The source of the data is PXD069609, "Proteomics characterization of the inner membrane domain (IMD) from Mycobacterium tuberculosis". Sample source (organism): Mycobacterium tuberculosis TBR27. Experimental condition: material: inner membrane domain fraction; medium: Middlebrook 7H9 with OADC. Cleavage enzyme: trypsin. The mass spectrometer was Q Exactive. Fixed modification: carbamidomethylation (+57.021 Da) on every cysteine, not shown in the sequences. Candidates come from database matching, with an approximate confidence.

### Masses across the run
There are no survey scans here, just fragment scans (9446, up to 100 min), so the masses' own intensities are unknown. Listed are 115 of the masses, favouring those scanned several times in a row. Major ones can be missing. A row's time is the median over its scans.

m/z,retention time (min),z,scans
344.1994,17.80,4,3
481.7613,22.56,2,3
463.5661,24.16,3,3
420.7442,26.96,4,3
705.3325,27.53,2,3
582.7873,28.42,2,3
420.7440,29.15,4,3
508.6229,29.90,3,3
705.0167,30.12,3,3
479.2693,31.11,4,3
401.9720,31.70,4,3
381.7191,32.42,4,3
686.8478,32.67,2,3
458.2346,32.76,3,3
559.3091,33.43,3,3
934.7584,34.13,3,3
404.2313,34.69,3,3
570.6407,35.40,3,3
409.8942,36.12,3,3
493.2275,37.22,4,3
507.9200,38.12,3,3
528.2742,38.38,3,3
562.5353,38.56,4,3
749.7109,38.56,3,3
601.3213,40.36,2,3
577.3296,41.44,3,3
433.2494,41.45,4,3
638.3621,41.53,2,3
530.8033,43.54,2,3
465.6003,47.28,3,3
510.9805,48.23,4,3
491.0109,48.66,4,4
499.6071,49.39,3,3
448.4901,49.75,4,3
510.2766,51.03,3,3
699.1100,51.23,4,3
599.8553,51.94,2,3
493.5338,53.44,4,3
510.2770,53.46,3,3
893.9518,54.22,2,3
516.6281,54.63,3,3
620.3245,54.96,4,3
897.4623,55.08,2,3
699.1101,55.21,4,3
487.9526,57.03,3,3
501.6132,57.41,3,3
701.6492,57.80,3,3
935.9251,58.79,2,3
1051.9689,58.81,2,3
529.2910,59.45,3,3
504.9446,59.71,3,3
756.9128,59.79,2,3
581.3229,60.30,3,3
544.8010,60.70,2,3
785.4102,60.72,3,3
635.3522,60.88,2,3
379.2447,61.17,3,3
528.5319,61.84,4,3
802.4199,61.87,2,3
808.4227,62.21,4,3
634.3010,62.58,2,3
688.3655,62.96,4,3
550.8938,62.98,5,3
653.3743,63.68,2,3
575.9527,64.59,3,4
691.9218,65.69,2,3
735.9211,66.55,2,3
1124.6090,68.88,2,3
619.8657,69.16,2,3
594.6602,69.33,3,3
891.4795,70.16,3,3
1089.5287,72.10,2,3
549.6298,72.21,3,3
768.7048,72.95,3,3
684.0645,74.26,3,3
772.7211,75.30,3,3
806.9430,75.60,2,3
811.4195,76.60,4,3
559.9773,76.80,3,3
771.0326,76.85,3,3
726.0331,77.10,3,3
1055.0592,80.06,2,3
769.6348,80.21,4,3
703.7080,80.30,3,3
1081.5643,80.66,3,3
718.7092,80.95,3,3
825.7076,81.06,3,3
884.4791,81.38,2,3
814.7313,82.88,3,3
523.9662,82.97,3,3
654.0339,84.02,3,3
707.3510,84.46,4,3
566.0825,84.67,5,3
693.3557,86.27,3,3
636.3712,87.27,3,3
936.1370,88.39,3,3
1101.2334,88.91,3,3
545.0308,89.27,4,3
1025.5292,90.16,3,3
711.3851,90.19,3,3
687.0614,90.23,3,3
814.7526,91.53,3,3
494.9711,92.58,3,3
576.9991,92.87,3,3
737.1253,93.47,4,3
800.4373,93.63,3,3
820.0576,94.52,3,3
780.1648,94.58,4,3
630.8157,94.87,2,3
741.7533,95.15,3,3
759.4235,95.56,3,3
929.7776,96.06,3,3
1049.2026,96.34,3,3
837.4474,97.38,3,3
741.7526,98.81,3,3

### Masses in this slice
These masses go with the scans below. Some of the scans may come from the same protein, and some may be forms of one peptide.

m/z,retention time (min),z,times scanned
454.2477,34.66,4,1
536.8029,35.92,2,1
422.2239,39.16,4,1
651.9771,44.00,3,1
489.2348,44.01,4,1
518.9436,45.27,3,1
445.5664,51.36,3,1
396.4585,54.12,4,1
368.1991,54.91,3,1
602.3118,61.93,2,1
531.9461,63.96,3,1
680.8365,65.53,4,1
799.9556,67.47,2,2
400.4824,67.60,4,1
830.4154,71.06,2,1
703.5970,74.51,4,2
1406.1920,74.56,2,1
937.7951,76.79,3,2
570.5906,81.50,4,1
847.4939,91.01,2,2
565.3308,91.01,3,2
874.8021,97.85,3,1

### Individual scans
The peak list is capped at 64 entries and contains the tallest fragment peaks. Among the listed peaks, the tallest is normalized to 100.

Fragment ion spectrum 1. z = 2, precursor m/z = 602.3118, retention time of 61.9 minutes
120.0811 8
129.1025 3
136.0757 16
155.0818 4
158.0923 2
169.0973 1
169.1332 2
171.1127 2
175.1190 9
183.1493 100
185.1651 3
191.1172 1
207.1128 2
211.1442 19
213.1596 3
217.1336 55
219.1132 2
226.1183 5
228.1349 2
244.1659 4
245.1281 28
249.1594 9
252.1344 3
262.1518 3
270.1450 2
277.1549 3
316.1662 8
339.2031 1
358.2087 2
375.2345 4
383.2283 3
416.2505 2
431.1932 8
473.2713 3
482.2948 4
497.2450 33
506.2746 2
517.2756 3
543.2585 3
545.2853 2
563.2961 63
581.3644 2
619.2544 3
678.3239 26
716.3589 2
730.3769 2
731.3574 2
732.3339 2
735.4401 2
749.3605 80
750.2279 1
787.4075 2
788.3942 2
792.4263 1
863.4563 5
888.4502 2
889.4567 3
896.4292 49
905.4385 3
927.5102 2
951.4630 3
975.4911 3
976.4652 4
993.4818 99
Candidate sequences:
#1 PIPFADGMLSR [0.99]
Source protein: Esterase of the alpha-beta hydrolase superfamily (A4S10_03224, A0A0E8NSG4)
Explained peaks: 183.1493: a2, 993.4818: y9, 749.3605: y7, 563.2961: y5, 217.1336: int(PF-CO), 896.4292: y8, 497.2450: y9(2+), 245.1281: int(PF), 678.3239: y6, 211.1442: b2, 175.1190: y1, 316.1662: int(PFA), 120.0811: immonium F, 431.1932: int(PFAD), 375.2345: y3, 262.1518: y2, 619.2544: int(PFADGM), 506.2746: y4, 732.3339: y7-NH3, 158.0923: y1-NH3, 219.1132: int(FA), 545.2853: y5-H2O, 731.3574: y7-H2O, 358.2087: y3-NH3, 191.1172: int(FA-CO)

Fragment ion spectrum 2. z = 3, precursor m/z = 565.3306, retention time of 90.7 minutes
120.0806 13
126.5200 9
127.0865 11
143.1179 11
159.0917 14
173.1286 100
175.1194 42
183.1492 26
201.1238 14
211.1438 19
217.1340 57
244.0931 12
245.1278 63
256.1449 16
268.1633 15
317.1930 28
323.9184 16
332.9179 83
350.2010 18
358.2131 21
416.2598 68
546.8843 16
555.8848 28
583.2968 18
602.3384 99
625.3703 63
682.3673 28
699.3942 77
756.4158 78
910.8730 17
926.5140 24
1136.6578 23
Candidate sequences:
#1 SLPFLPIGIGPWVAAR [0.99]
Source protein: Esterase of the alpha-beta hydrolase superfamily (A4S10_03224, A0A0E8NSG4)
Explained peaks: 173.1286: a2, 602.3384: y5, 756.4158: y7, 699.3942: y6, 416.2598: y4, 245.1278: int(PF), 625.3703: y12(2+), 217.1340: int(PF-CO), 175.1194: y1, 682.3673: y6-NH3, 317.1930: y3, 183.1492: int(LP-CO), 926.5140: y9, 1136.6578: y11, 358.2131: int(LPF), 211.1438: int(LP), 350.2010: y6(2+), 268.1633: int(PIG), 201.1238: b2, 159.0917: immonium W, 120.0806: immonium F

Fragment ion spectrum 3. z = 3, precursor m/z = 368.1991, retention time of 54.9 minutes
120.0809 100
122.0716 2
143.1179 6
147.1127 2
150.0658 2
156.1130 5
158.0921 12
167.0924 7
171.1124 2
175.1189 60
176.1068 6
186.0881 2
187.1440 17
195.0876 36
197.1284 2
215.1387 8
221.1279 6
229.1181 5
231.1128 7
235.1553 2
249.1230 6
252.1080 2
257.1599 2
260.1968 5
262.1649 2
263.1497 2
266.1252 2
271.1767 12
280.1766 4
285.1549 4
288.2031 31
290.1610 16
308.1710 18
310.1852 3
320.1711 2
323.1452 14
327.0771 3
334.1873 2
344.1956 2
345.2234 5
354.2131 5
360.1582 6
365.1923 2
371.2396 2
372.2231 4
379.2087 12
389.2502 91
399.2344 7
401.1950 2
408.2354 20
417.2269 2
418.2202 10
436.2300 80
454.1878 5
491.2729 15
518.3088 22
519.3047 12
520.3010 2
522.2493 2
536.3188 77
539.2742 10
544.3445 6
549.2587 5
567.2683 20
Candidate sequences:
#1 HGLAGMFTLR [0.99]
Source protein: Esterase of the alpha-beta hydrolase superfamily (A4S10_03224, A0A0E8NSG4)
Explained peaks: 120.0809: immonium F, 389.2502: y3, 436.2300: b5, 536.3188: y4, 175.1189: y1, 195.0876: b2, 288.2031: y2, 518.3088: y4-H2O, 408.2354: a5, 567.2683: b6, 308.1710: b3, 187.1440: int(TL-CO), 290.1610: b3-H2O, 158.0921: y1-NH3, 519.3047: y4-H2O 13C, 379.2087: b4, 271.1767: y2-NH3, 539.2742: a6, 418.2202: b5-H2O, 215.1387: int(TL), 167.0924: a2, 231.1128: int(FT-H2O), 221.1279: int(FT-CO), 249.1230: int(FT), 143.1179: int(GL-CO), 549.2587: b6-H2O, 372.2231: y3-NH3, 280.1766: a3, 197.1284: int(TL-H2O), 371.2396: y3-H2O, 334.1873: y5(2+), 171.1124: int(GL), 520.3010: y4-H2O 13C2

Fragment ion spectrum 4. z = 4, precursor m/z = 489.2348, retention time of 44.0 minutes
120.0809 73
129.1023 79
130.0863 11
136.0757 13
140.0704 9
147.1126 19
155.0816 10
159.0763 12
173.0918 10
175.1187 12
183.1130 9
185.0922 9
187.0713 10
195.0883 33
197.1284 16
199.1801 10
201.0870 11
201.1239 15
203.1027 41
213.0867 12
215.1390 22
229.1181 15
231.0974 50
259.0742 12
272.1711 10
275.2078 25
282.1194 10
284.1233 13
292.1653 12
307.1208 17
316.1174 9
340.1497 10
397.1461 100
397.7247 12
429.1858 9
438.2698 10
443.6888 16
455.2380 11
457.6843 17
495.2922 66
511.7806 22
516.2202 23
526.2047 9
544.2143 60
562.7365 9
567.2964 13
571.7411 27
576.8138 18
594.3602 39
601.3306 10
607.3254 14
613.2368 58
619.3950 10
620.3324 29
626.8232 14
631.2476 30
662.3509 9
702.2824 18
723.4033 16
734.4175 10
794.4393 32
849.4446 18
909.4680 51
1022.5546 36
Candidate sequences:
#1 HGSDFSATELDAEVGYKK [0.99]
Source protein: Esterase of the alpha-beta hydrolase superfamily (A4S10_03224, A0A0E8NSG4)
Explained peaks: 397.1461: b4, 129.1023: y1-H2O, 120.0809: immonium F, 495.2922: y4, 544.2143: b5, 613.2368: b6-H2O, 909.4680: y8, 231.0974: int(TE), 203.1027: int(TE-CO), 594.3602: y5, 1022.5546: y9, 195.0883: b2, 794.4393: y7, 631.2476: b6, 571.7411: b11-H2O(2+), 275.2078: y2, 516.2202: a5, 511.7806: y9(2+), 147.1126: y1, 702.2824: b7, 307.1208: b6-H2O(2+), 457.6843: b9-H2O(2+), 723.4033: y6, 229.1181: int(LD), 201.1239: int(LD-CO), 626.8232: y11(2+), 567.2964: y10-H2O(2+), 136.0757: immonium Y, 213.0867: int(TE-H2O), 397.7247: y7(2+), 159.0763: int(SA), 292.1653: int(YK), 201.0870: int(AE), 130.0863: y1-NH3, 455.2380: y8(2+), 282.1194: b3, 173.0918: int(AT), 438.2698: y3, 187.0713: int(DA), 155.0816: int(AT-H2O), 526.2047: b5-H2O, 316.1174: int(DAE)

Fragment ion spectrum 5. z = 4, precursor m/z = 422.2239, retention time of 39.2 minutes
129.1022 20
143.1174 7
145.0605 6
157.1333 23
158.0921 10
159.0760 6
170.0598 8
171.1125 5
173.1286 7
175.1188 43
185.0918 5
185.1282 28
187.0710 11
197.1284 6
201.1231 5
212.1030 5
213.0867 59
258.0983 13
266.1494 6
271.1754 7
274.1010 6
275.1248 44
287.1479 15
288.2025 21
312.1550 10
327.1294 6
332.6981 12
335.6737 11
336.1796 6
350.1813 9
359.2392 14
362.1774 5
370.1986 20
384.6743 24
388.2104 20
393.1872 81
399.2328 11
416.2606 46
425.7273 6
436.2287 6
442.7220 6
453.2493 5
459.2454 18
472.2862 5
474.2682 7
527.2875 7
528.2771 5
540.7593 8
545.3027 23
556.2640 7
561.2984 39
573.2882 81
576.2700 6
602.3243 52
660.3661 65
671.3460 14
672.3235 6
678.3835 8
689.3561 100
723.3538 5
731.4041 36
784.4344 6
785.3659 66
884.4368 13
Candidate sequences:
#1 HHLANPDVLSGEQLR [0.99]
Source protein: Esterase of the alpha-beta hydrolase superfamily (A4S10_03224, A0A0E8NSG4)
Explained peaks: 689.3561: y6, 573.2882: b5, 393.1872: b7(2+), 785.3659: b7, 213.0867: int(PD), 602.3243: y5, 416.2606: y3, 275.1248: b2, 175.1188: y1, 185.1282: int(LA), 384.6743: b7-NH3(2+), 545.3027: y4, 157.1333: int(LA-CO), 288.2025: y2, 388.2104: b3, 370.1986: b3-H2O, 459.2454: b4, 287.1479: b5(2+), 671.3460: y6-H2O, 884.4368: b8, 187.0710: int(GE), 399.2328: y3-NH3, 335.6737: b6(2+), 312.1550: int(PDV), 158.0921: y1-NH3, 173.1286: int(LS-CO), 271.1754: y2-NH3, 556.2640: b5-NH3, 527.2875: y4-H2O, 274.1010: int(SGE), 327.1294: int(NPD), 442.7220: b8(2+), 145.0605: int(SG), 784.4344: y7-H2O, 672.3235: y6-NH3, 159.0760: int(GE-CO), 436.2287: int(HLAN), 336.1796: y6-H2O(2+), 185.0918: int(PD-CO), 212.1030: int(NP), 201.1231: int(LS), 528.2771: y4-NH3

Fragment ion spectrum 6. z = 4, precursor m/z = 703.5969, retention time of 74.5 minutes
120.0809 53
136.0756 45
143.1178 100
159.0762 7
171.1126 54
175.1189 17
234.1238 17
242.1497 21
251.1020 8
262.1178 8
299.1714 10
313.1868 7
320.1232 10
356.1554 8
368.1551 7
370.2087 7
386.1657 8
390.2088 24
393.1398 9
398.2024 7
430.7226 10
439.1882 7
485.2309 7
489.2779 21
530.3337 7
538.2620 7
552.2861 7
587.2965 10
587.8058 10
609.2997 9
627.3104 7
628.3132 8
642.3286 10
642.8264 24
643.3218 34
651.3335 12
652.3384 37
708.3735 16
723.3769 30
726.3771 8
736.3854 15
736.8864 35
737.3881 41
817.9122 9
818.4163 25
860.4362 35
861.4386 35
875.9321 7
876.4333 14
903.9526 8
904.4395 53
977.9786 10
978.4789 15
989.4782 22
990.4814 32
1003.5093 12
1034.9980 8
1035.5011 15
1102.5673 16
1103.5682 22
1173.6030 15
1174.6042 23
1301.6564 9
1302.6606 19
Candidate sequences:
#1 GIASGGTTVNFGDYGIQALEHAYVTNR [0.99]
Source protein: Large ribosomal subunit protein uL16 (rplP, P9WHD5)
Explained peaks: 143.1178: a2, 171.1126: b2, 120.0809: immonium F, 136.0756: immonium Y, 652.3384: y5, 861.4386: y7 13C, 860.4362: y7, 723.3769: y6, 390.2088: y3, 989.4782: y8, 1103.5682: y9 13C, 242.1497: b3, 489.2779: y4, 175.1189: y1, 234.1238: int(NF-CO), 1102.5673: y9, 1173.6030: y10, 736.3854: y13(2+), 651.3335: y11(2+), 299.1714: int(GIQ), 320.1232: int(FGD), 430.7226: y7(2+), 642.3286: y11-H2O(2+), 393.1398: int(GDYG), 817.9122: y14(2+), 1301.6564: y11, 726.3771: b9-H2O, 262.1178: int(NF), 313.1868: int(IQA), 159.0762: int(AS), 370.2087: int(GIQA), 627.3104: b8-H2O

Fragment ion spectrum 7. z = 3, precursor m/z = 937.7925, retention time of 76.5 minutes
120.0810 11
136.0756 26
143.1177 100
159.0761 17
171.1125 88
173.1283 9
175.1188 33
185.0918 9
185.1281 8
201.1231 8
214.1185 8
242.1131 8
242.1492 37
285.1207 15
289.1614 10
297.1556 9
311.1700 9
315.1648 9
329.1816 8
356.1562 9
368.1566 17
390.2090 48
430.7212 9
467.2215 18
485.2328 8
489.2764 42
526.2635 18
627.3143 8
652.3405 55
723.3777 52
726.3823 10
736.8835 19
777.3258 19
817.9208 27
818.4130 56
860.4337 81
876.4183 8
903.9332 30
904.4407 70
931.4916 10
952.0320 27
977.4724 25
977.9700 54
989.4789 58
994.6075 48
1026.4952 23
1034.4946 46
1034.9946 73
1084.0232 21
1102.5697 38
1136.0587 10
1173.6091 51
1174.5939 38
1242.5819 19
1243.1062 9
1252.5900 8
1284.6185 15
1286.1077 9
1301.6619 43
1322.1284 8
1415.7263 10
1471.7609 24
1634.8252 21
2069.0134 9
The same neutral mass as scan 6, at another charge, but 2 min later. Shared peaks include that scan's y6, y7, y7(2+), y8, y9, y10, y11 and y14(2+).
Candidate sequences:
#1 GIASGGTTVNFGDYGIQALEHAYVTNR [0.99]
Source protein: Large ribosomal subunit protein uL16 (rplP, P9WHD5)
Explained peaks: 143.1177: a2, 171.1125: b2, 860.4337: y7, 1034.9946: y18(2+) 13C, 989.4789: y8, 652.3405: y5, 977.9700: y17(2+) 13C, 723.3777: y6, 1173.6091: y10, 390.2090: y3, 1034.4946: y18(2+), 1301.6619: y11, 489.2764: y4, 1174.5939: y10 13C, 1102.5697: y9, 242.1492: b3, 175.1188: y1, 903.9332: y16(2+), 817.9208: y14(2+), 136.0756: immonium Y, 977.4724: y17(2+), 1471.7609: y13, 1084.0232: y19(2+), 1634.8252: y14, 526.2635: b7-H2O, 159.0761: int(AS), 120.0810: immonium F, 726.3823: b9-H2O, 289.1614: y2, 297.1556: int(TVN-H2O), 430.7212: y7(2+), 173.1283: int(TV-CO), 315.1648: int(TVN), 311.1700: b4-H2O, 185.1281: int(IA), 627.3143: b8-H2O, 214.1185: int(VN), 201.1231: int(TV), 329.1816: b4

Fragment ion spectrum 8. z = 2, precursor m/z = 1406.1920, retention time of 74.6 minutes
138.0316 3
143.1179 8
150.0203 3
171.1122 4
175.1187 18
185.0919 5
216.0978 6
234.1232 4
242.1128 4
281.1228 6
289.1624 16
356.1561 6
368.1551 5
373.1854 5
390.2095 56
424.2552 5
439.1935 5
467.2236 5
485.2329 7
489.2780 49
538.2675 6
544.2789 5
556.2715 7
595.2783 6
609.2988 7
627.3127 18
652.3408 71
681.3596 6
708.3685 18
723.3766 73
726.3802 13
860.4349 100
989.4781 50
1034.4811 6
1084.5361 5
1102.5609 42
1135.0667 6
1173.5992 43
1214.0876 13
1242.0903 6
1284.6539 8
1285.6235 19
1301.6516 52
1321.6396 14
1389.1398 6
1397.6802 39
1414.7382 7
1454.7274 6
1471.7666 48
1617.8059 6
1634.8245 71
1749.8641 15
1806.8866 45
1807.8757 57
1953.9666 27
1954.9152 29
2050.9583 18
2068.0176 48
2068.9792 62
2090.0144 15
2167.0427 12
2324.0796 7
Same neutral mass as scan 6, in a different charge state and at about the same time. The peaks in common include scan 6's y4, y5, y6, y7, y8, y9, y10 and y11.
Candidate sequences:
#1 GIASGGTTVNFGDYGIQALEHAYVTNR [0.99]
Source protein: Large ribosomal subunit protein uL16 (rplP, P9WHD5)
Explained peaks: 860.4349: y7, 723.3766: y6, 652.3408: y5, 1634.8245: y14, 1807.8757: y16 13C, 390.2095: y3, 1301.6516: y11, 989.4781: y8, 489.2780: y4, 1471.7666: y13, 2068.0176: y18, 1806.8866: y16, 1173.5992: y10, 1102.5609: y9, 1953.9666: y17, 1285.6235: y24(2+), 2050.9583: y18-NH3, 175.1187: y1, 627.3127: b8-H2O, 289.1624: y2, 1749.8641: y15, 726.3802: b9-H2O, 2167.0427: y19, 143.1179: a2, 1414.7382: y12, 1617.8059: y14-NH3, 1242.0903: y23(2+), 216.0978: int(TN), 1454.7274: y13-NH3, 1034.4811: y18(2+), 1084.5361: y9-H2O, 373.1854: y3-NH3, 544.2789: b7, 171.1122: b2

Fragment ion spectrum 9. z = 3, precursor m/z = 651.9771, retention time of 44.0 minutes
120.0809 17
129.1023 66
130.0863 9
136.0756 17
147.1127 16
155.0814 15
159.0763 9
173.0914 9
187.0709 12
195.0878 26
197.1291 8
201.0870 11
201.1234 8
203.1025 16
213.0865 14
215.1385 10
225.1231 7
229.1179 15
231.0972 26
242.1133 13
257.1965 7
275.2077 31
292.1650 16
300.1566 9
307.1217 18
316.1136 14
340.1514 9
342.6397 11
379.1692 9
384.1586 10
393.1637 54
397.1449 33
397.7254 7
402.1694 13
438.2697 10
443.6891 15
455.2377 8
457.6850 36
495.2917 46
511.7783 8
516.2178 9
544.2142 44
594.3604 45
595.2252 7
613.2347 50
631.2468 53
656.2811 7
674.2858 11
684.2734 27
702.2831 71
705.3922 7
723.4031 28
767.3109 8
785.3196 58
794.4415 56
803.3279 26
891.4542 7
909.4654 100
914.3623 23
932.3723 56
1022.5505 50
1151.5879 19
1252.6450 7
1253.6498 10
Same neutral mass as scan 4, at another charge and at about the same time. Shared peaks include scan 4's y5, y6, y7, y7(2+), y8, y8(2+), y9 and y9(2+).
Candidate sequences:
#1 HGSDFSATELDAEVGYKK [0.99]
Source protein: Esterase of the alpha-beta hydrolase superfamily (A4S10_03224, A0A0E8NSG4)
Explained peaks: 909.4654: y8, 702.2831: b7, 129.1023: y1-H2O, 785.3196: b8-H2O, 794.4415: y7, 932.3723: b9, 393.1637: b8-H2O(2+), 631.2468: b6, 613.2347: b6-H2O, 1022.5505: y9, 495.2917: y4, 594.3604: y5, 544.2142: b5, 457.6850: b9-H2O(2+), 397.1449: b4, 275.2077: y2, 723.4031: y6, 684.2734: b7-H2O, 195.0878: b2, 231.0972: int(TE), 803.3279: b8, 914.3623: b9-H2O, 1151.5879: y10, 307.1217: b6-H2O(2+), 136.0756: immonium Y, 120.0809: immonium F, 292.1650: int(YK), 147.1127: y1, 203.1025: int(TE-CO), 229.1179: int(LD), 155.0814: int(AT-H2O), 213.0865: int(TE-H2O), 316.1136: int(DAE), 402.1694: b8(2+), 187.0709: int(DA), 674.2858: a7, 201.0870: int(AE), 342.6397: b7-H2O(2+), 438.2697: y3, 1253.6498: y11 13C, 173.0914: int(AT), 516.2178: a5, 130.0863: y1-NH3, 300.1566: int(LDA), 159.0763: int(SA), 455.2377: y8(2+), 201.1234: int(LD-CO), 511.7783: y9(2+), 397.7254: y7(2+), 1252.6450: y11, 257.1965: y2-H2O, 891.4542: y8-H2O, 705.3922: y6-H2O

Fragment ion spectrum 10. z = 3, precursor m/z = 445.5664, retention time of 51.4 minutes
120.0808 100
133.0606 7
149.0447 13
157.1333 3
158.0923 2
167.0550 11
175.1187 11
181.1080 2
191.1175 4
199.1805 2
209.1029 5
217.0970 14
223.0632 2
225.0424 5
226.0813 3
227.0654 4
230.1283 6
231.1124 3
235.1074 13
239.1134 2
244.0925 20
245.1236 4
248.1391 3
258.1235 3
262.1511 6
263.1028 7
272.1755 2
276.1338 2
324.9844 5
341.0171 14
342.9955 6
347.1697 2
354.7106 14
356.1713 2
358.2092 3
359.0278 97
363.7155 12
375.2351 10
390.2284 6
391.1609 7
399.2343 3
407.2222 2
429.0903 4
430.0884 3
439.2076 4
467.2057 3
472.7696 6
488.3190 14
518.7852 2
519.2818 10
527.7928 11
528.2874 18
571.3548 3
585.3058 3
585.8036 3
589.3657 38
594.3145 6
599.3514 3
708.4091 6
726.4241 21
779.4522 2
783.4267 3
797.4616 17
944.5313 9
Candidate sequences:
#1 FDQFAHTLLSR [0.99]
Source protein: Esterase of the alpha-beta hydrolase superfamily (A4S10_03224, A0A0E8NSG4)
Explained peaks: 120.0808: immonium F, 589.3657: y5, 726.4241: y6, 244.0925: int(DQ), 797.4616: y7, 354.7106: y6-H2O(2+), 488.3190: y4, 235.1074: a2, 363.7155: y6(2+), 175.1187: y1, 527.7928: y9-H2O(2+), 375.2351: y3, 944.5313: y8, 263.1028: b2, 391.1609: b3, 262.1511: y2, 708.4091: y6-H2O, 472.7696: y8(2+), 390.2284: y7-H2O(2+), 594.3145: y10(2+), 209.1029: int(AH), 245.1236: y2-NH3, 399.2343: y7(2+), 585.8036: y10-NH3(2+), 571.3548: y5-H2O, 248.1391: int(QF-CO), 585.3058: y10-H2O(2+), 358.2092: y3-NH3, 239.1134: int(HT), 356.1713: int(FAH), 779.4522: y7-H2O, 158.0923: y1-NH3, 276.1338: int(QF), 181.1080: int(AH-CO), 347.1697: int(QFA)

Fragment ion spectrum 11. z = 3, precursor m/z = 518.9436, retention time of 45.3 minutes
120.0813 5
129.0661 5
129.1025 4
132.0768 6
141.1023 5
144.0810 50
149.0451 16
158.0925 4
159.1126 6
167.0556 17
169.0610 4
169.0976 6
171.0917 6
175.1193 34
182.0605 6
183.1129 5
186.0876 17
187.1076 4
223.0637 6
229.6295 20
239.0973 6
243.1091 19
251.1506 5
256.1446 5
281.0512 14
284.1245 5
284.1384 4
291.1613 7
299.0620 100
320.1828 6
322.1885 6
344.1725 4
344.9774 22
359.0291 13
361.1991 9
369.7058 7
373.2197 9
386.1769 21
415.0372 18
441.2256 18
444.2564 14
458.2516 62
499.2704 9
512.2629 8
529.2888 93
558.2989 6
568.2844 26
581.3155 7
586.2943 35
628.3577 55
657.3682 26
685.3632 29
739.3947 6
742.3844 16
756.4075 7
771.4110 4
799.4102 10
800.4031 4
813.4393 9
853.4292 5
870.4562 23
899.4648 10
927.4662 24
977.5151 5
Candidate sequences:
#1 GRGDISVGGQVAPWR [0.99]
Source protein: Esterase of the alpha-beta hydrolase superfamily (A4S10_03224, A0A0E8NSG4)
Explained peaks: 529.2888: y4, 458.2516: y3, 628.3577: y5, 586.2943: b6, 175.1193: y1, 685.3632: b7, 568.2844: b6-H2O, 657.3682: a7, 927.4662: b10, 870.4562: y8, 386.1769: b4, 229.6295: y3(2+), 243.1091: int(GGQ), 441.2256: y3-NH3, 186.0876: int(GQ), 742.3844: b8, 799.4102: b9, 899.4648: a10, 813.4393: y7, 361.1991: y2, 512.2629: y4-NH3, 558.2989: a6, 169.0976: int(AP), 739.3947: y6-NH3, 159.1126: int(SV-CO), 141.1023: int(AP-CO), 853.4292: y8-NH3, 256.1446: int(PW-CO), 800.4031: b9 13C, 158.0925: y1-NH3, 771.4110: a9, 344.1725: y2-NH3, 284.1384: int(PW), 187.1076: int(SV)

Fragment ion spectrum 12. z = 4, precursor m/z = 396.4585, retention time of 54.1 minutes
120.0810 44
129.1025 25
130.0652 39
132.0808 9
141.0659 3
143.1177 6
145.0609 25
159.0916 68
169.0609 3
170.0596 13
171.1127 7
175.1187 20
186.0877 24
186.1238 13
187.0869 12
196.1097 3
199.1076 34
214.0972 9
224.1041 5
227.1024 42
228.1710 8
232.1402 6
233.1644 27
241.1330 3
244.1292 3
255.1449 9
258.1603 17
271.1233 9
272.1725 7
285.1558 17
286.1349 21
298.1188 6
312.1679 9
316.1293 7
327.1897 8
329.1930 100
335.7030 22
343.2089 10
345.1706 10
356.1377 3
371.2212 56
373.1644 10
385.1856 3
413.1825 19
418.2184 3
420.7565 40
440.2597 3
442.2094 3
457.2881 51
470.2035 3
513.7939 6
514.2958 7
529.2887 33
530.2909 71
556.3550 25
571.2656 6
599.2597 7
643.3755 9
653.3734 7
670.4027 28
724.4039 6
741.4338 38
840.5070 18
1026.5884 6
Candidate sequences:
#1 GSPEWWVANVKPGR [0.99]
Source protein: Large ribosomal subunit protein uL16 (rplP, P9WHD5)
Explained peaks: 329.1930: y3, 159.0916: immonium W, 371.2212: y7(2+), 457.2881: y4, 227.1024: int(PE), 420.7565: y8(2+), 741.4338: y7, 199.1076: int(PE-CO), 670.4027: y6, 556.3550: y5, 145.0609: b2, 186.0877: int(AN), 335.7030: y6(2+), 175.1187: y1, 413.1825: int(PEW), 840.5070: y8, 285.1558: int(VAN), 186.1238: y5(3+), 345.1706: int(WW-CO), 373.1644: int(WW), 312.1679: y3-NH3, 228.1710: int(VK), 327.1897: y6-NH3(2+), 514.2958: y9(2+) 13C, 171.1127: int(VA), 599.2597: int(PEWW), 316.1293: int(EW), 653.3734: y6-NH3, 143.1177: int(VA-CO), 298.1188: int(EW-H2O), 724.4039: y7-NH3, 513.7939: y9(2+), 232.1402: y2, 1026.5884: y9, 224.1041: b3-H2O, 440.2597: y4-NH3

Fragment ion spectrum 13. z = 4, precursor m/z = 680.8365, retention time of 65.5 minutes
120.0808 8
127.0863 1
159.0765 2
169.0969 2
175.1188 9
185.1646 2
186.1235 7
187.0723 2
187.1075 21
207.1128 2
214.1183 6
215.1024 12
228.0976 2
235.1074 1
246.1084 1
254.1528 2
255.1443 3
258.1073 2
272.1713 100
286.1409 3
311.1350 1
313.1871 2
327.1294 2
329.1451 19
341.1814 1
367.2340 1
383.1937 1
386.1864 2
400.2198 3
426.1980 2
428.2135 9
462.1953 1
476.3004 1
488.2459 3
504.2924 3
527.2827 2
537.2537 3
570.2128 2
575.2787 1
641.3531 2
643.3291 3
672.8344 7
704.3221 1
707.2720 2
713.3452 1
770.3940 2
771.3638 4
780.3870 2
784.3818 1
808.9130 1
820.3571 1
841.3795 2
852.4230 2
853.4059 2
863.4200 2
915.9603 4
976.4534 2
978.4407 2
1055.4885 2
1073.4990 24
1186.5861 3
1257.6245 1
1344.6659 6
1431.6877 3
Candidate sequences:
#1 DVNVVDAASFSSAIPGVLHHETSDPR [0.99]
Source protein: Esterase of the alpha-beta hydrolase superfamily (A4S10_03224, A0A0E8NSG4)
Explained peaks: 272.1713: y2, 187.1075: a2, 329.1451: b3, 215.1024: b2, 175.1188: y1, 428.2135: b4, 120.0808: immonium F, 672.8344: y12(2+), 186.1235: int(VN-CO), 1344.6659: y12, 214.1183: int(VN), 400.2198: a4, 504.2924: int(PGVLH), 255.1443: y2-NH3, 537.2537: y9-H2O(2+), 286.1409: int(VDA), 841.3795: y7, 228.0976: int(SSA-H2O), 978.4407: y8, 207.1128: int(SF-CO), 254.1528: int(PGV), 187.0723: int(DA), 641.3531: int(PGVLHH), 313.1871: int(VNV), 258.1073: int(DAA), 527.2827: b5, 159.0765: int(AS), 853.4059: b9-H2O, 704.3221: y6, 311.1350: b3-H2O, 367.2340: int(IPGV), 713.3452: b7, 246.1084: int(SSA), 575.2787: y5, 235.1074: int(SF), 784.3818: b8

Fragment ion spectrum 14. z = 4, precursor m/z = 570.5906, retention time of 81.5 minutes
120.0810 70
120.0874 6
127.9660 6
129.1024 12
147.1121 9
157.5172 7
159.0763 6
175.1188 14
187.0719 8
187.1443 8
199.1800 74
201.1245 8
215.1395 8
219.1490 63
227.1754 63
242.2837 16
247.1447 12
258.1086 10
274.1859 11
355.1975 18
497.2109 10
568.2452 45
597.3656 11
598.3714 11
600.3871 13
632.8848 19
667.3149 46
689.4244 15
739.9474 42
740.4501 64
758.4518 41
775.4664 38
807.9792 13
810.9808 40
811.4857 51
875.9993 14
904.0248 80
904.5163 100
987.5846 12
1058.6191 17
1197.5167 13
Candidate sequences:
#1 ILFVGEAATLAHVVRPFVLAR [0.90]
Source protein: PGL/p-HBAD biosynthesis glycosyltransferase Rv2958c (Rv2958c, P9WFR1)
Explained peaks: 904.5163: y17(2+) 13C, 904.0248: y17(2+), 199.1800: a2, 120.0810: immonium F, 740.4501: y13(2+) 13C, 219.1490: int(FV-CO), 227.1754: b2, 811.4857: y15(2+) 13C, 739.9474: y13(2+), 810.9808: y15(2+), 775.4664: y14(2+), 632.8848: y11(2+), 689.4244: y12(2+), 175.1188: y1, 247.1447: int(FV), 597.3656: y10(2+), 258.1086: int(GEA), 215.1395: int(TL), 187.1443: int(TL-CO), 187.0719: int(GE), 159.0763: int(GE-CO)

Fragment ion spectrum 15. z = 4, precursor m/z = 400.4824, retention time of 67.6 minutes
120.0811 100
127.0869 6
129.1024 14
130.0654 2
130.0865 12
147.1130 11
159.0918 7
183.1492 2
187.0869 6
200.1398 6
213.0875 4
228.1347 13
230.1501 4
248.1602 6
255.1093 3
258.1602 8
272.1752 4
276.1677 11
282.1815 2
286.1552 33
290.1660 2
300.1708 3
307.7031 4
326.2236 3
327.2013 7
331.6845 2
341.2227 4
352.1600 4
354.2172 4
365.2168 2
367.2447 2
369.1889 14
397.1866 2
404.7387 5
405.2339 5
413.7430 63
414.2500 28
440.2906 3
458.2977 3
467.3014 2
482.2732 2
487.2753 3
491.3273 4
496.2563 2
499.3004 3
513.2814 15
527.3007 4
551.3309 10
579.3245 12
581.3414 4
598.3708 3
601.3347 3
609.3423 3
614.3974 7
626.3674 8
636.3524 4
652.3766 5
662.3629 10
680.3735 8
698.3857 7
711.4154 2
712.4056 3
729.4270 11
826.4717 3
Candidate sequences:
#1 VWINIFPDRPLTK [0.99]
Source protein: Large ribosomal subunit protein uL16 (rplP, P9WHD5)
Explained peaks: 120.0811: immonium F, 413.7430: y7(2+), 286.1552: b2, 414.2500: y7(2+) 13C, 513.2814: b4, 369.1889: int(PDR), 129.1024: y1-H2O, 228.1347: int(IN), 130.0865: y1-NH3, 579.3245: int(PDRPL), 729.4270: y6, 147.1130: y1, 276.1677: y7(3+), 258.1602: a2, 626.3674: b5, 680.3735: int(PDRPLT), 159.0918: immonium W, 614.3974: y5, 200.1398: int(IN-CO), 248.1602: y2, 404.7387: y7-H2O(2+), 405.2339: y7-NH3(2+), 213.0875: int(PD), 307.7031: y5(2+), 341.2227: int(INI), 230.1501: y2-H2O, 272.1752: int(WI-CO), 527.3007: int(WINI), 826.4717: y7, 598.3708: a5, 487.2753: y8(2+), 712.4056: y6-NH3, 300.1708: int(WI), 609.3423: b5-NH3, 458.2977: y4, 440.2906: y4-H2O, 711.4154: y6-H2O, 496.2563: b4-NH3, 367.2447: int(RPL), 482.2732: int(DRPL), 365.2168: y6(2+)

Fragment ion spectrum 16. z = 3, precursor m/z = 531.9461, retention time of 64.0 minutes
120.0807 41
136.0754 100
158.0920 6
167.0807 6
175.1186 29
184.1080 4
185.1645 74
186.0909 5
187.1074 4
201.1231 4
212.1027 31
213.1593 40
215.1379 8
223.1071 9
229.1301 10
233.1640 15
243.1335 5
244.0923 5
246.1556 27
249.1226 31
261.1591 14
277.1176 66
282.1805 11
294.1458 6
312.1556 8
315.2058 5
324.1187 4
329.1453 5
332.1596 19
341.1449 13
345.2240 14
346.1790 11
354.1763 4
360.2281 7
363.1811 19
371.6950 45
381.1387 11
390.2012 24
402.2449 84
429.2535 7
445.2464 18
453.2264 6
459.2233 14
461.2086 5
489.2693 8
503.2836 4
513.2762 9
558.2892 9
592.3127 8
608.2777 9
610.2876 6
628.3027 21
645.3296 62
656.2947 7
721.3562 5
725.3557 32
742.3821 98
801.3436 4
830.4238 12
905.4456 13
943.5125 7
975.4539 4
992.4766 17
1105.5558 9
Candidate sequences:
#1 VLFELSYPNEGVAR [0.99]
Source protein: Large ribosomal subunit protein uL16 (rplP, P9WHD5)
Explained peaks: 136.0754: immonium Y, 742.3821: y7, 402.2449: y4, 185.1645: a2, 277.1176: int(FE), 645.3296: y6, 371.6950: y7(2+), 120.0807: immonium F, 213.1593: b2, 725.3557: y7-NH3, 212.1027: int(PN), 249.1226: int(FE-CO), 175.1186: y1, 246.1556: y2, 390.2012: int(LFE), 628.3027: y6-NH3, 363.1811: y7-NH3(2+), 992.4766: y9, 233.1640: int(LF-CO), 261.1591: int(LF), 345.2240: y3, 341.1449: int(PNE), 905.4456: y8, 229.1301: y2-NH3, 513.2762: y5-H2O, 1105.5558: y10, 489.2693: b4, 215.1379: int(EL-CO), 360.2281: b3, 453.2264: y8(2+), 158.0920: y1-NH3, 244.0923: int(NE), 243.1335: int(EL), 201.1231: int(LS), 503.2836: int(LFEL), 184.1080: int(PN-CO), 975.4539: y9-NH3

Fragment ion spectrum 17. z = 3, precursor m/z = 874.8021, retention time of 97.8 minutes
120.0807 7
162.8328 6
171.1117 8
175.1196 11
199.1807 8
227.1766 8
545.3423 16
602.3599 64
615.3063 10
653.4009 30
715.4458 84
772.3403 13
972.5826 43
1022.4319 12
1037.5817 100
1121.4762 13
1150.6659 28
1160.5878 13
Candidate sequences:
#1 LLAAGQVPDYMIGSSFGSIIGSLVAR [0.90]
Source protein: Esterase of the alpha-beta hydrolase superfamily (A4S10_03224, A0A0E8NSG4)
Explained peaks: 715.4458: y7, 602.3599: y6, 972.5826: y10, 653.4009: b7, 545.3423: y5, 175.1196: y1, 171.1117: int(IG), 199.1807: a2, 227.1766: b2, 120.0807: immonium F

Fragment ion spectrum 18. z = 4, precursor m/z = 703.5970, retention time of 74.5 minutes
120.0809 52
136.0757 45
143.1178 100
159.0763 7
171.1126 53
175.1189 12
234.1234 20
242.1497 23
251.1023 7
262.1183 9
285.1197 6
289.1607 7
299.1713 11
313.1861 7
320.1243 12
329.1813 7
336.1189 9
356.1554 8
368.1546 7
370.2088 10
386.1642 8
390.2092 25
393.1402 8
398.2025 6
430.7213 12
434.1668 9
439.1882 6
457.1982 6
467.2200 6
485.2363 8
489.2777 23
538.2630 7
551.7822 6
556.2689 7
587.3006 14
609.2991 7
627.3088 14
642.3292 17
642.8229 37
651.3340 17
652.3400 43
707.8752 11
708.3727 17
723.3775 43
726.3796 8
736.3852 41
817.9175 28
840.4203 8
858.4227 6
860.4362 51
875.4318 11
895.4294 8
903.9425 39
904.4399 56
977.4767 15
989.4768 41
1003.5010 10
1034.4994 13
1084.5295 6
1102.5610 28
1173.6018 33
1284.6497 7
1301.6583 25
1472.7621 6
The same precursor as scan 6 and at about the same time. Shared peaks include that scan's y7(2+), y8, y9, y10, y11, y11(2+), y13(2+) and y14(2+).
Candidate sequences:
#1 GIASGGTTVNFGDYGIQALEHAYVTNR [0.99]
Source protein: Large ribosomal subunit protein uL16 (rplP, P9WHD5)
Explained peaks: 143.1178: a2, 904.4399: y16(2+) 13C, 171.1126: b2, 120.0809: immonium F, 860.4362: y7, 136.0757: immonium Y, 723.3775: y6, 652.3400: y5, 736.3852: y13(2+), 989.4768: y8, 903.9425: y16(2+), 642.8229: y11-NH3(2+), 1173.6018: y10, 817.9175: y14(2+), 1102.5610: y9, 390.2092: y3, 1301.6583: y11, 242.1497: b3, 489.2777: y4, 234.1234: int(NF-CO), 708.3727: y12(2+) 13C, 642.3292: y11-H2O(2+), 651.3340: y11(2+), 977.4767: y17(2+), 587.3006: y10(2+), 627.3088: b8-H2O, 1034.4994: y18(2+), 175.1189: y1, 320.1243: int(FGD), 430.7213: y7(2+), 707.8752: y12(2+), 299.1713: int(GIQ), 875.4318: y15(2+), 370.2088: int(GIQA), 336.1189: int(GDY), 434.1668: int(NFGD), 262.1183: int(NF), 393.1402: int(GDYG), 840.4203: b10-H2O, 726.3796: b9-H2O, 895.4294: y16-NH3(2+), 159.0763: int(AS), 313.1861: int(IQA), 289.1607: y2, 329.1813: b4, 858.4227: b10, 551.7822: y9(2+)

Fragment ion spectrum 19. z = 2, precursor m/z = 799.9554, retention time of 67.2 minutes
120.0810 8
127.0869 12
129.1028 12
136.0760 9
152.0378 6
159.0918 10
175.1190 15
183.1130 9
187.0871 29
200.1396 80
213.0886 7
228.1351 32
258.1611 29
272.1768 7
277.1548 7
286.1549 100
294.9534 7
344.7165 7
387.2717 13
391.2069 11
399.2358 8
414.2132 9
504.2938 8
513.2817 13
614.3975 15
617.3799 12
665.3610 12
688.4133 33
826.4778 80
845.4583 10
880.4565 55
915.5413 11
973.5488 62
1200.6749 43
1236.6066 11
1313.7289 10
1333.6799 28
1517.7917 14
The same neutral mass as scan 15, in a different charge state and at about the same time. Recurring here: that scan's b2, b4, y5 and y7.
Candidate sequences:
#1 VWINIFPDRPLTK [0.99]
Source protein: Large ribosomal subunit protein uL16 (rplP, P9WHD5)
Explained peaks: 286.1549: b2, 200.1396: int(IN-CO), 826.4778: y7, 973.5488: y8, 1200.6749: y10, 228.1351: int(IN), 258.1611: a2, 614.3975: y5, 513.2817: b4, 129.1028: y1-H2O, 159.0918: immonium W, 414.2132: int(WIN), 120.0810: immonium F, 399.2358: b3, 213.0886: int(PD)

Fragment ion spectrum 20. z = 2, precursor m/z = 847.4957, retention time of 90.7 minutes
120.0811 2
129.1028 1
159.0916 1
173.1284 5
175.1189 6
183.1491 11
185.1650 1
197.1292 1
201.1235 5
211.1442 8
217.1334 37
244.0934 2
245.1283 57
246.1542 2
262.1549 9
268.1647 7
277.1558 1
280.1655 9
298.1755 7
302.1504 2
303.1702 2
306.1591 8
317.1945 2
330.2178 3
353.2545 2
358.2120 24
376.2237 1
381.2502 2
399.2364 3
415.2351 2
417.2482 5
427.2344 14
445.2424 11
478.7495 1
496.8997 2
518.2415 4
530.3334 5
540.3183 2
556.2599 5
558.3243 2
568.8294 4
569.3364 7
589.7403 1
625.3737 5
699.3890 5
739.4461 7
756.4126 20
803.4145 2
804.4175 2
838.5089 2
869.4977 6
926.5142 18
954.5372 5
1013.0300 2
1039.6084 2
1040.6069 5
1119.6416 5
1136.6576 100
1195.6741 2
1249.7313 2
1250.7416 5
Same neutral mass as scan 2, at another charge and at about the same time. Recurring here: that scan's b2, y1, y3, y6, y7, y9, y11 and y12(2+).
Candidate sequences:
#1 SLPFLPIGIGPWVAAR [0.99]
Source protein: Esterase of the alpha-beta hydrolase superfamily (A4S10_03224, A0A0E8NSG4)
Explained peaks: 1136.6576: y11, 245.1283: int(PF), 217.1334: int(PF-CO), 358.2120: int(LPF), 756.4126: y7, 926.5142: y9, 427.2344: b4-H2O, 445.2424: b4, 183.1491: int(LP-CO), 280.1655: b3-H2O, 211.1442: int(LP), 298.1755: b3, 268.1647: int(PIG), 175.1189: y1, 869.4977: y8, 173.1284: a2, 530.3334: a5, 699.3890: y6, 625.3737: y12(2+), 417.2482: a4, 1119.6416: y11-NH3, 201.1235: b2, 568.8294: y11(2+), 399.2364: y4-NH3, 381.2502: int(LPIG), 317.1945: y3, 120.0811: immonium F, 1039.6084: y10, 558.3243: b5, 540.3183: b5-H2O, 1249.7313: y12, 246.1542: y2, 159.0916: immonium W

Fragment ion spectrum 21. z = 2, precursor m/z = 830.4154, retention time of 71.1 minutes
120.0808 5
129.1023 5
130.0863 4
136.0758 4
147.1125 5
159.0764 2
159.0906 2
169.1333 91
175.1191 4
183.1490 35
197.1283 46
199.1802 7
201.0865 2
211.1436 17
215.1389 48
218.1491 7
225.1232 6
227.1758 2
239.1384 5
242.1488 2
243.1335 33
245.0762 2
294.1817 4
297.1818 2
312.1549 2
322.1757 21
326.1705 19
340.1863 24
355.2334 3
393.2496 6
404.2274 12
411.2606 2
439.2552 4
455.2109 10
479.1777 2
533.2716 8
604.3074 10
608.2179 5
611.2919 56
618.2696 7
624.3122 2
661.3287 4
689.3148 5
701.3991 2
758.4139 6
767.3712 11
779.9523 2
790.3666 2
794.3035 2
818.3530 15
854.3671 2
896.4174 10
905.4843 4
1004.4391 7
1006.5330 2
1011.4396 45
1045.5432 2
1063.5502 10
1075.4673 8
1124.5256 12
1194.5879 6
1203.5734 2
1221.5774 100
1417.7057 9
Candidate sequences:
#1 ELPVPIDEYAEWAK [0.99]
Source protein: Esterase of the alpha-beta hydrolase superfamily (A4S10_03224, A0A0E8NSG4)
Explained peaks: 1221.5774: y10, 169.1333: int(PV-CO), 611.2919: y10(2+), 215.1389: a2, 197.1283: int(PV), 1011.4396: y8, 183.1490: int(LP-CO), 243.1335: b2, 340.1863: b3, 322.1757: b3-H2O, 326.1705: int(PID), 211.1436: int(LP), 404.2274: y3, 1124.5256: y9, 767.3712: y6, 455.2109: int(PIDE), 896.4174: y7, 604.3074: y5, 1417.7057: y12, 533.2716: y4, 618.2696: int(PIDEY), 218.1491: y2, 225.1232: b2-H2O, 147.1125: y1, 689.3148: int(PIDEYA), 129.1023: y1-H2O, 439.2552: b4, 136.0758: immonium Y, 294.1817: int(PVP), 130.0863: y1-NH3, 201.0865: int(AE), 1203.5734: y10-H2O, 159.0906: immonium W, 245.0762: int(DE), 479.1777: int(DEYA), 411.2606: a4

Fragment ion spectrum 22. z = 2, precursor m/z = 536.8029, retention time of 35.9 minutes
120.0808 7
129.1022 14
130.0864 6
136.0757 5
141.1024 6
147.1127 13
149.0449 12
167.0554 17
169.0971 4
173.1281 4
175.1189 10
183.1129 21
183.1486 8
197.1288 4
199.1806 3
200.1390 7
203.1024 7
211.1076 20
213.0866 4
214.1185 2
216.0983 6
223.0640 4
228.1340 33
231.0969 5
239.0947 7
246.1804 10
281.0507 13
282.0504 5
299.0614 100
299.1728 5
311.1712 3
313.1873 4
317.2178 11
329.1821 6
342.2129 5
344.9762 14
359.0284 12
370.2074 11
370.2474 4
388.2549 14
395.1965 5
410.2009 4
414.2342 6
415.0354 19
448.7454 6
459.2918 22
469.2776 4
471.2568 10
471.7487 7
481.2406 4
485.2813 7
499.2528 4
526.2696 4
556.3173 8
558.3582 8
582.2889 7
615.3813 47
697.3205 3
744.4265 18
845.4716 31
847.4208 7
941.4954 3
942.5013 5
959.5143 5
Candidate sequences:
#1 LNTEGVAAAVK [0.99]
Source protein: PGL/p-HBAD biosynthesis glycosyltransferase Rv2958c (Rv2958c, P9WFR1)
Explained peaks: 615.3813: y7, 228.1340: b2, 845.4716: y9, 459.2918: y5, 211.1076: b2-NH3, 744.4265: y8, 129.1022: y1-H2O, 388.2549: y4, 147.1127: y1, 317.2178: y3, 246.1804: y2, 471.2568: y10-H2O(2+), 558.3582: y6, 471.7487: y10-NH3(2+), 200.1390: a2, 203.1024: int(TE-CO), 414.2342: y9-H2O(2+), 329.1821: b3, 216.0983: int(NT), 130.0864: y1-NH3, 231.0969: int(TE), 959.5143: y10, 299.1728: int(GVAA), 213.0866: int(TE-H2O), 370.2474: y4-H2O, 313.1873: int(VAAA), 311.1712: b3-H2O, 941.4954: y10-H2O, 214.1185: int(AAA)

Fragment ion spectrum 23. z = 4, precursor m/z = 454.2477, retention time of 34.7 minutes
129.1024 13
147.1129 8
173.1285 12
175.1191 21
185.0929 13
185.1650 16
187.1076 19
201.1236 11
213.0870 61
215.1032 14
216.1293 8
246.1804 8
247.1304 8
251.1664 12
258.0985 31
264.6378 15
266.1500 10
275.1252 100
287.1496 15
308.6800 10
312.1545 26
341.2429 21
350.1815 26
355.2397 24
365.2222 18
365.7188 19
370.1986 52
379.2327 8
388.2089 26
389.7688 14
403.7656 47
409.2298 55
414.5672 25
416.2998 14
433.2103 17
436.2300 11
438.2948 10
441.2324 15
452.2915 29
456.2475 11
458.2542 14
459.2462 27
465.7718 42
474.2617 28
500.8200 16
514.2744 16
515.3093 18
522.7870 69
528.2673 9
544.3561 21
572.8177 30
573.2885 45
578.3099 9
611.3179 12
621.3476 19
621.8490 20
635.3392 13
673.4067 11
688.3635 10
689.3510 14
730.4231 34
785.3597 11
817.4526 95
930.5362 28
Relative to scan 5, the neutral mass is about 128.10 Da heavier. Shared peaks include that scan's b2, b3, b4, b5 and b5(2+). Shifted by that mass: scan 5's y2 to 416.2998 (y3 here), y3 to 544.3561 (y4 here), y4 to 673.4067 (y5 here), y5 to 730.4231 (y6 here), y6 to 817.4526 (y7 here).
Candidate sequences:
#1 HHLANPDVLSGEQLRK [0.99]
Source protein: Esterase of the alpha-beta hydrolase superfamily (A4S10_03224, A0A0E8NSG4)
Explained peaks: 275.1252: b2, 817.4526: y7, 213.0870: int(PD), 409.2298: y7(2+), 370.1986: b3-H2O, 573.2885: b5, 465.7718: y8(2+), 730.4231: y6, 572.8177: y10(2+), 930.5362: y8, 459.2462: b4, 388.2089: b3, 312.1545: int(PDV), 414.5672: y11(3+), 544.3561: y4, 621.8490: y11(2+) 13C, 621.3476: y11(2+), 365.7188: y6(2+), 187.1076: int(DV-CO), 515.3093: y9(2+), 287.1496: b5(2+), 441.2324: b4-H2O, 215.1032: int(DV), 416.2998: y3, 129.1024: y1-H2O, 185.0929: int(PD-CO), 173.1285: int(LS-CO), 436.2300: int(HLAN), 673.4067: y5, 201.1236: int(LS), 147.1129: y1, 247.1304: a2

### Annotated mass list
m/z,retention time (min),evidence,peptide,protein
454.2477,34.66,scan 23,HHLANPDVLSGEQLRK,Esterase of the alpha-beta hydrolase superfamily (A0A0E8NSG4)
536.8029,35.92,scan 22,LNTEGVAAAVK,Rv2958c
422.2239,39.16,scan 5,HHLANPDVLSGEQLR,Esterase of the alpha-beta hydrolase superfamily (A0A0E8NSG4)
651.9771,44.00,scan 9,HGSDFSATELDAEVGYKK,Esterase of the alpha-beta hydrolase superfamily (A0A0E8NSG4)
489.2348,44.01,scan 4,HGSDFSATELDAEVGYKK,Esterase of the alpha-beta hydrolase superfamily (A0A0E8NSG4)
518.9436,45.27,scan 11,GRGDISVGGQVAPWR,Esterase of the alpha-beta hydrolase superfamily (A0A0E8NSG4)
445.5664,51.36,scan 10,FDQFAHTLLSR,Esterase of the alpha-beta hydrolase superfamily (A0A0E8NSG4)
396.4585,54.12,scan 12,GSPEWWVANVKPGR,rplP
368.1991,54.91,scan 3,HGLAGMFTLR,Esterase of the alpha-beta hydrolase superfamily (A0A0E8NSG4)
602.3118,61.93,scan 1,PIPFADGMLSR,Esterase of the alpha-beta hydrolase superfamily (A0A0E8NSG4)
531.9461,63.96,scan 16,VLFELSYPNEGVAR,rplP
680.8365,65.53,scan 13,DVNVVDAASFSSAIPGVLHHETSDPR,Esterase of the alpha-beta hydrolase superfamily (A0A0E8NSG4)
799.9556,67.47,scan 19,VWINIFPDRPLTK,rplP
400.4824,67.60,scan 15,VWINIFPDRPLTK,rplP
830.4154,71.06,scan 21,ELPVPIDEYAEWAK,Esterase of the alpha-beta hydrolase superfamily (A0A0E8NSG4)
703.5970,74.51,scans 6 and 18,GIASGGTTVNFGDYGIQALEHAYVTNR,rplP
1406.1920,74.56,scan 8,GIASGGTTVNFGDYGIQALEHAYVTNR,rplP
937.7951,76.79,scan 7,GIASGGTTVNFGDYGIQALEHAYVTNR,rplP
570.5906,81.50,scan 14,ILFVGEAATLAHVVRPFVLAR,Rv2958c
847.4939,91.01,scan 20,SLPFLPIGIGPWVAAR,Esterase of the alpha-beta hydrolase superfamily (A0A0E8NSG4)
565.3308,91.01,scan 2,SLPFLPIGIGPWVAAR,Esterase of the alpha-beta hydrolase superfamily (A0A0E8NSG4)
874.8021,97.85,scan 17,LLAAGQVPDYMIGSSFGSIIGSLVAR,Esterase of the alpha-beta hydrolase superfamily (A0A0E8NSG4)

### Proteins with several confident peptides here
- Scans 1, 2, 3, 4, 5, 9, 10, 11, 13, 17, 20, 21 and 23: 11 peptides of Esterase of the alpha-beta hydrolase superfamily (A4S10_03224, A0A0E8NSG4). These scans cover residues 25-35, 84-99, 124-138, 184-201, 223-262, 279-299, 345-360 and 386-411 of its 586 residues.
- Scans 6, 7, 8, 12, 15, 16, 18 and 19: 4 peptides of Large ribosomal subunit protein uL16 (rplP, P9WHD5). These scans cover residues 19-45, 64-76 and 88-115 of its 138 residues.
- Scans 14 and 22: 2 peptides of PGL/p-HBAD biosynthesis glycosyltransferase Rv2958c (Rv2958c, P9WFR1). These scans cover residues 33-53 and 380-390 of its 428 residues.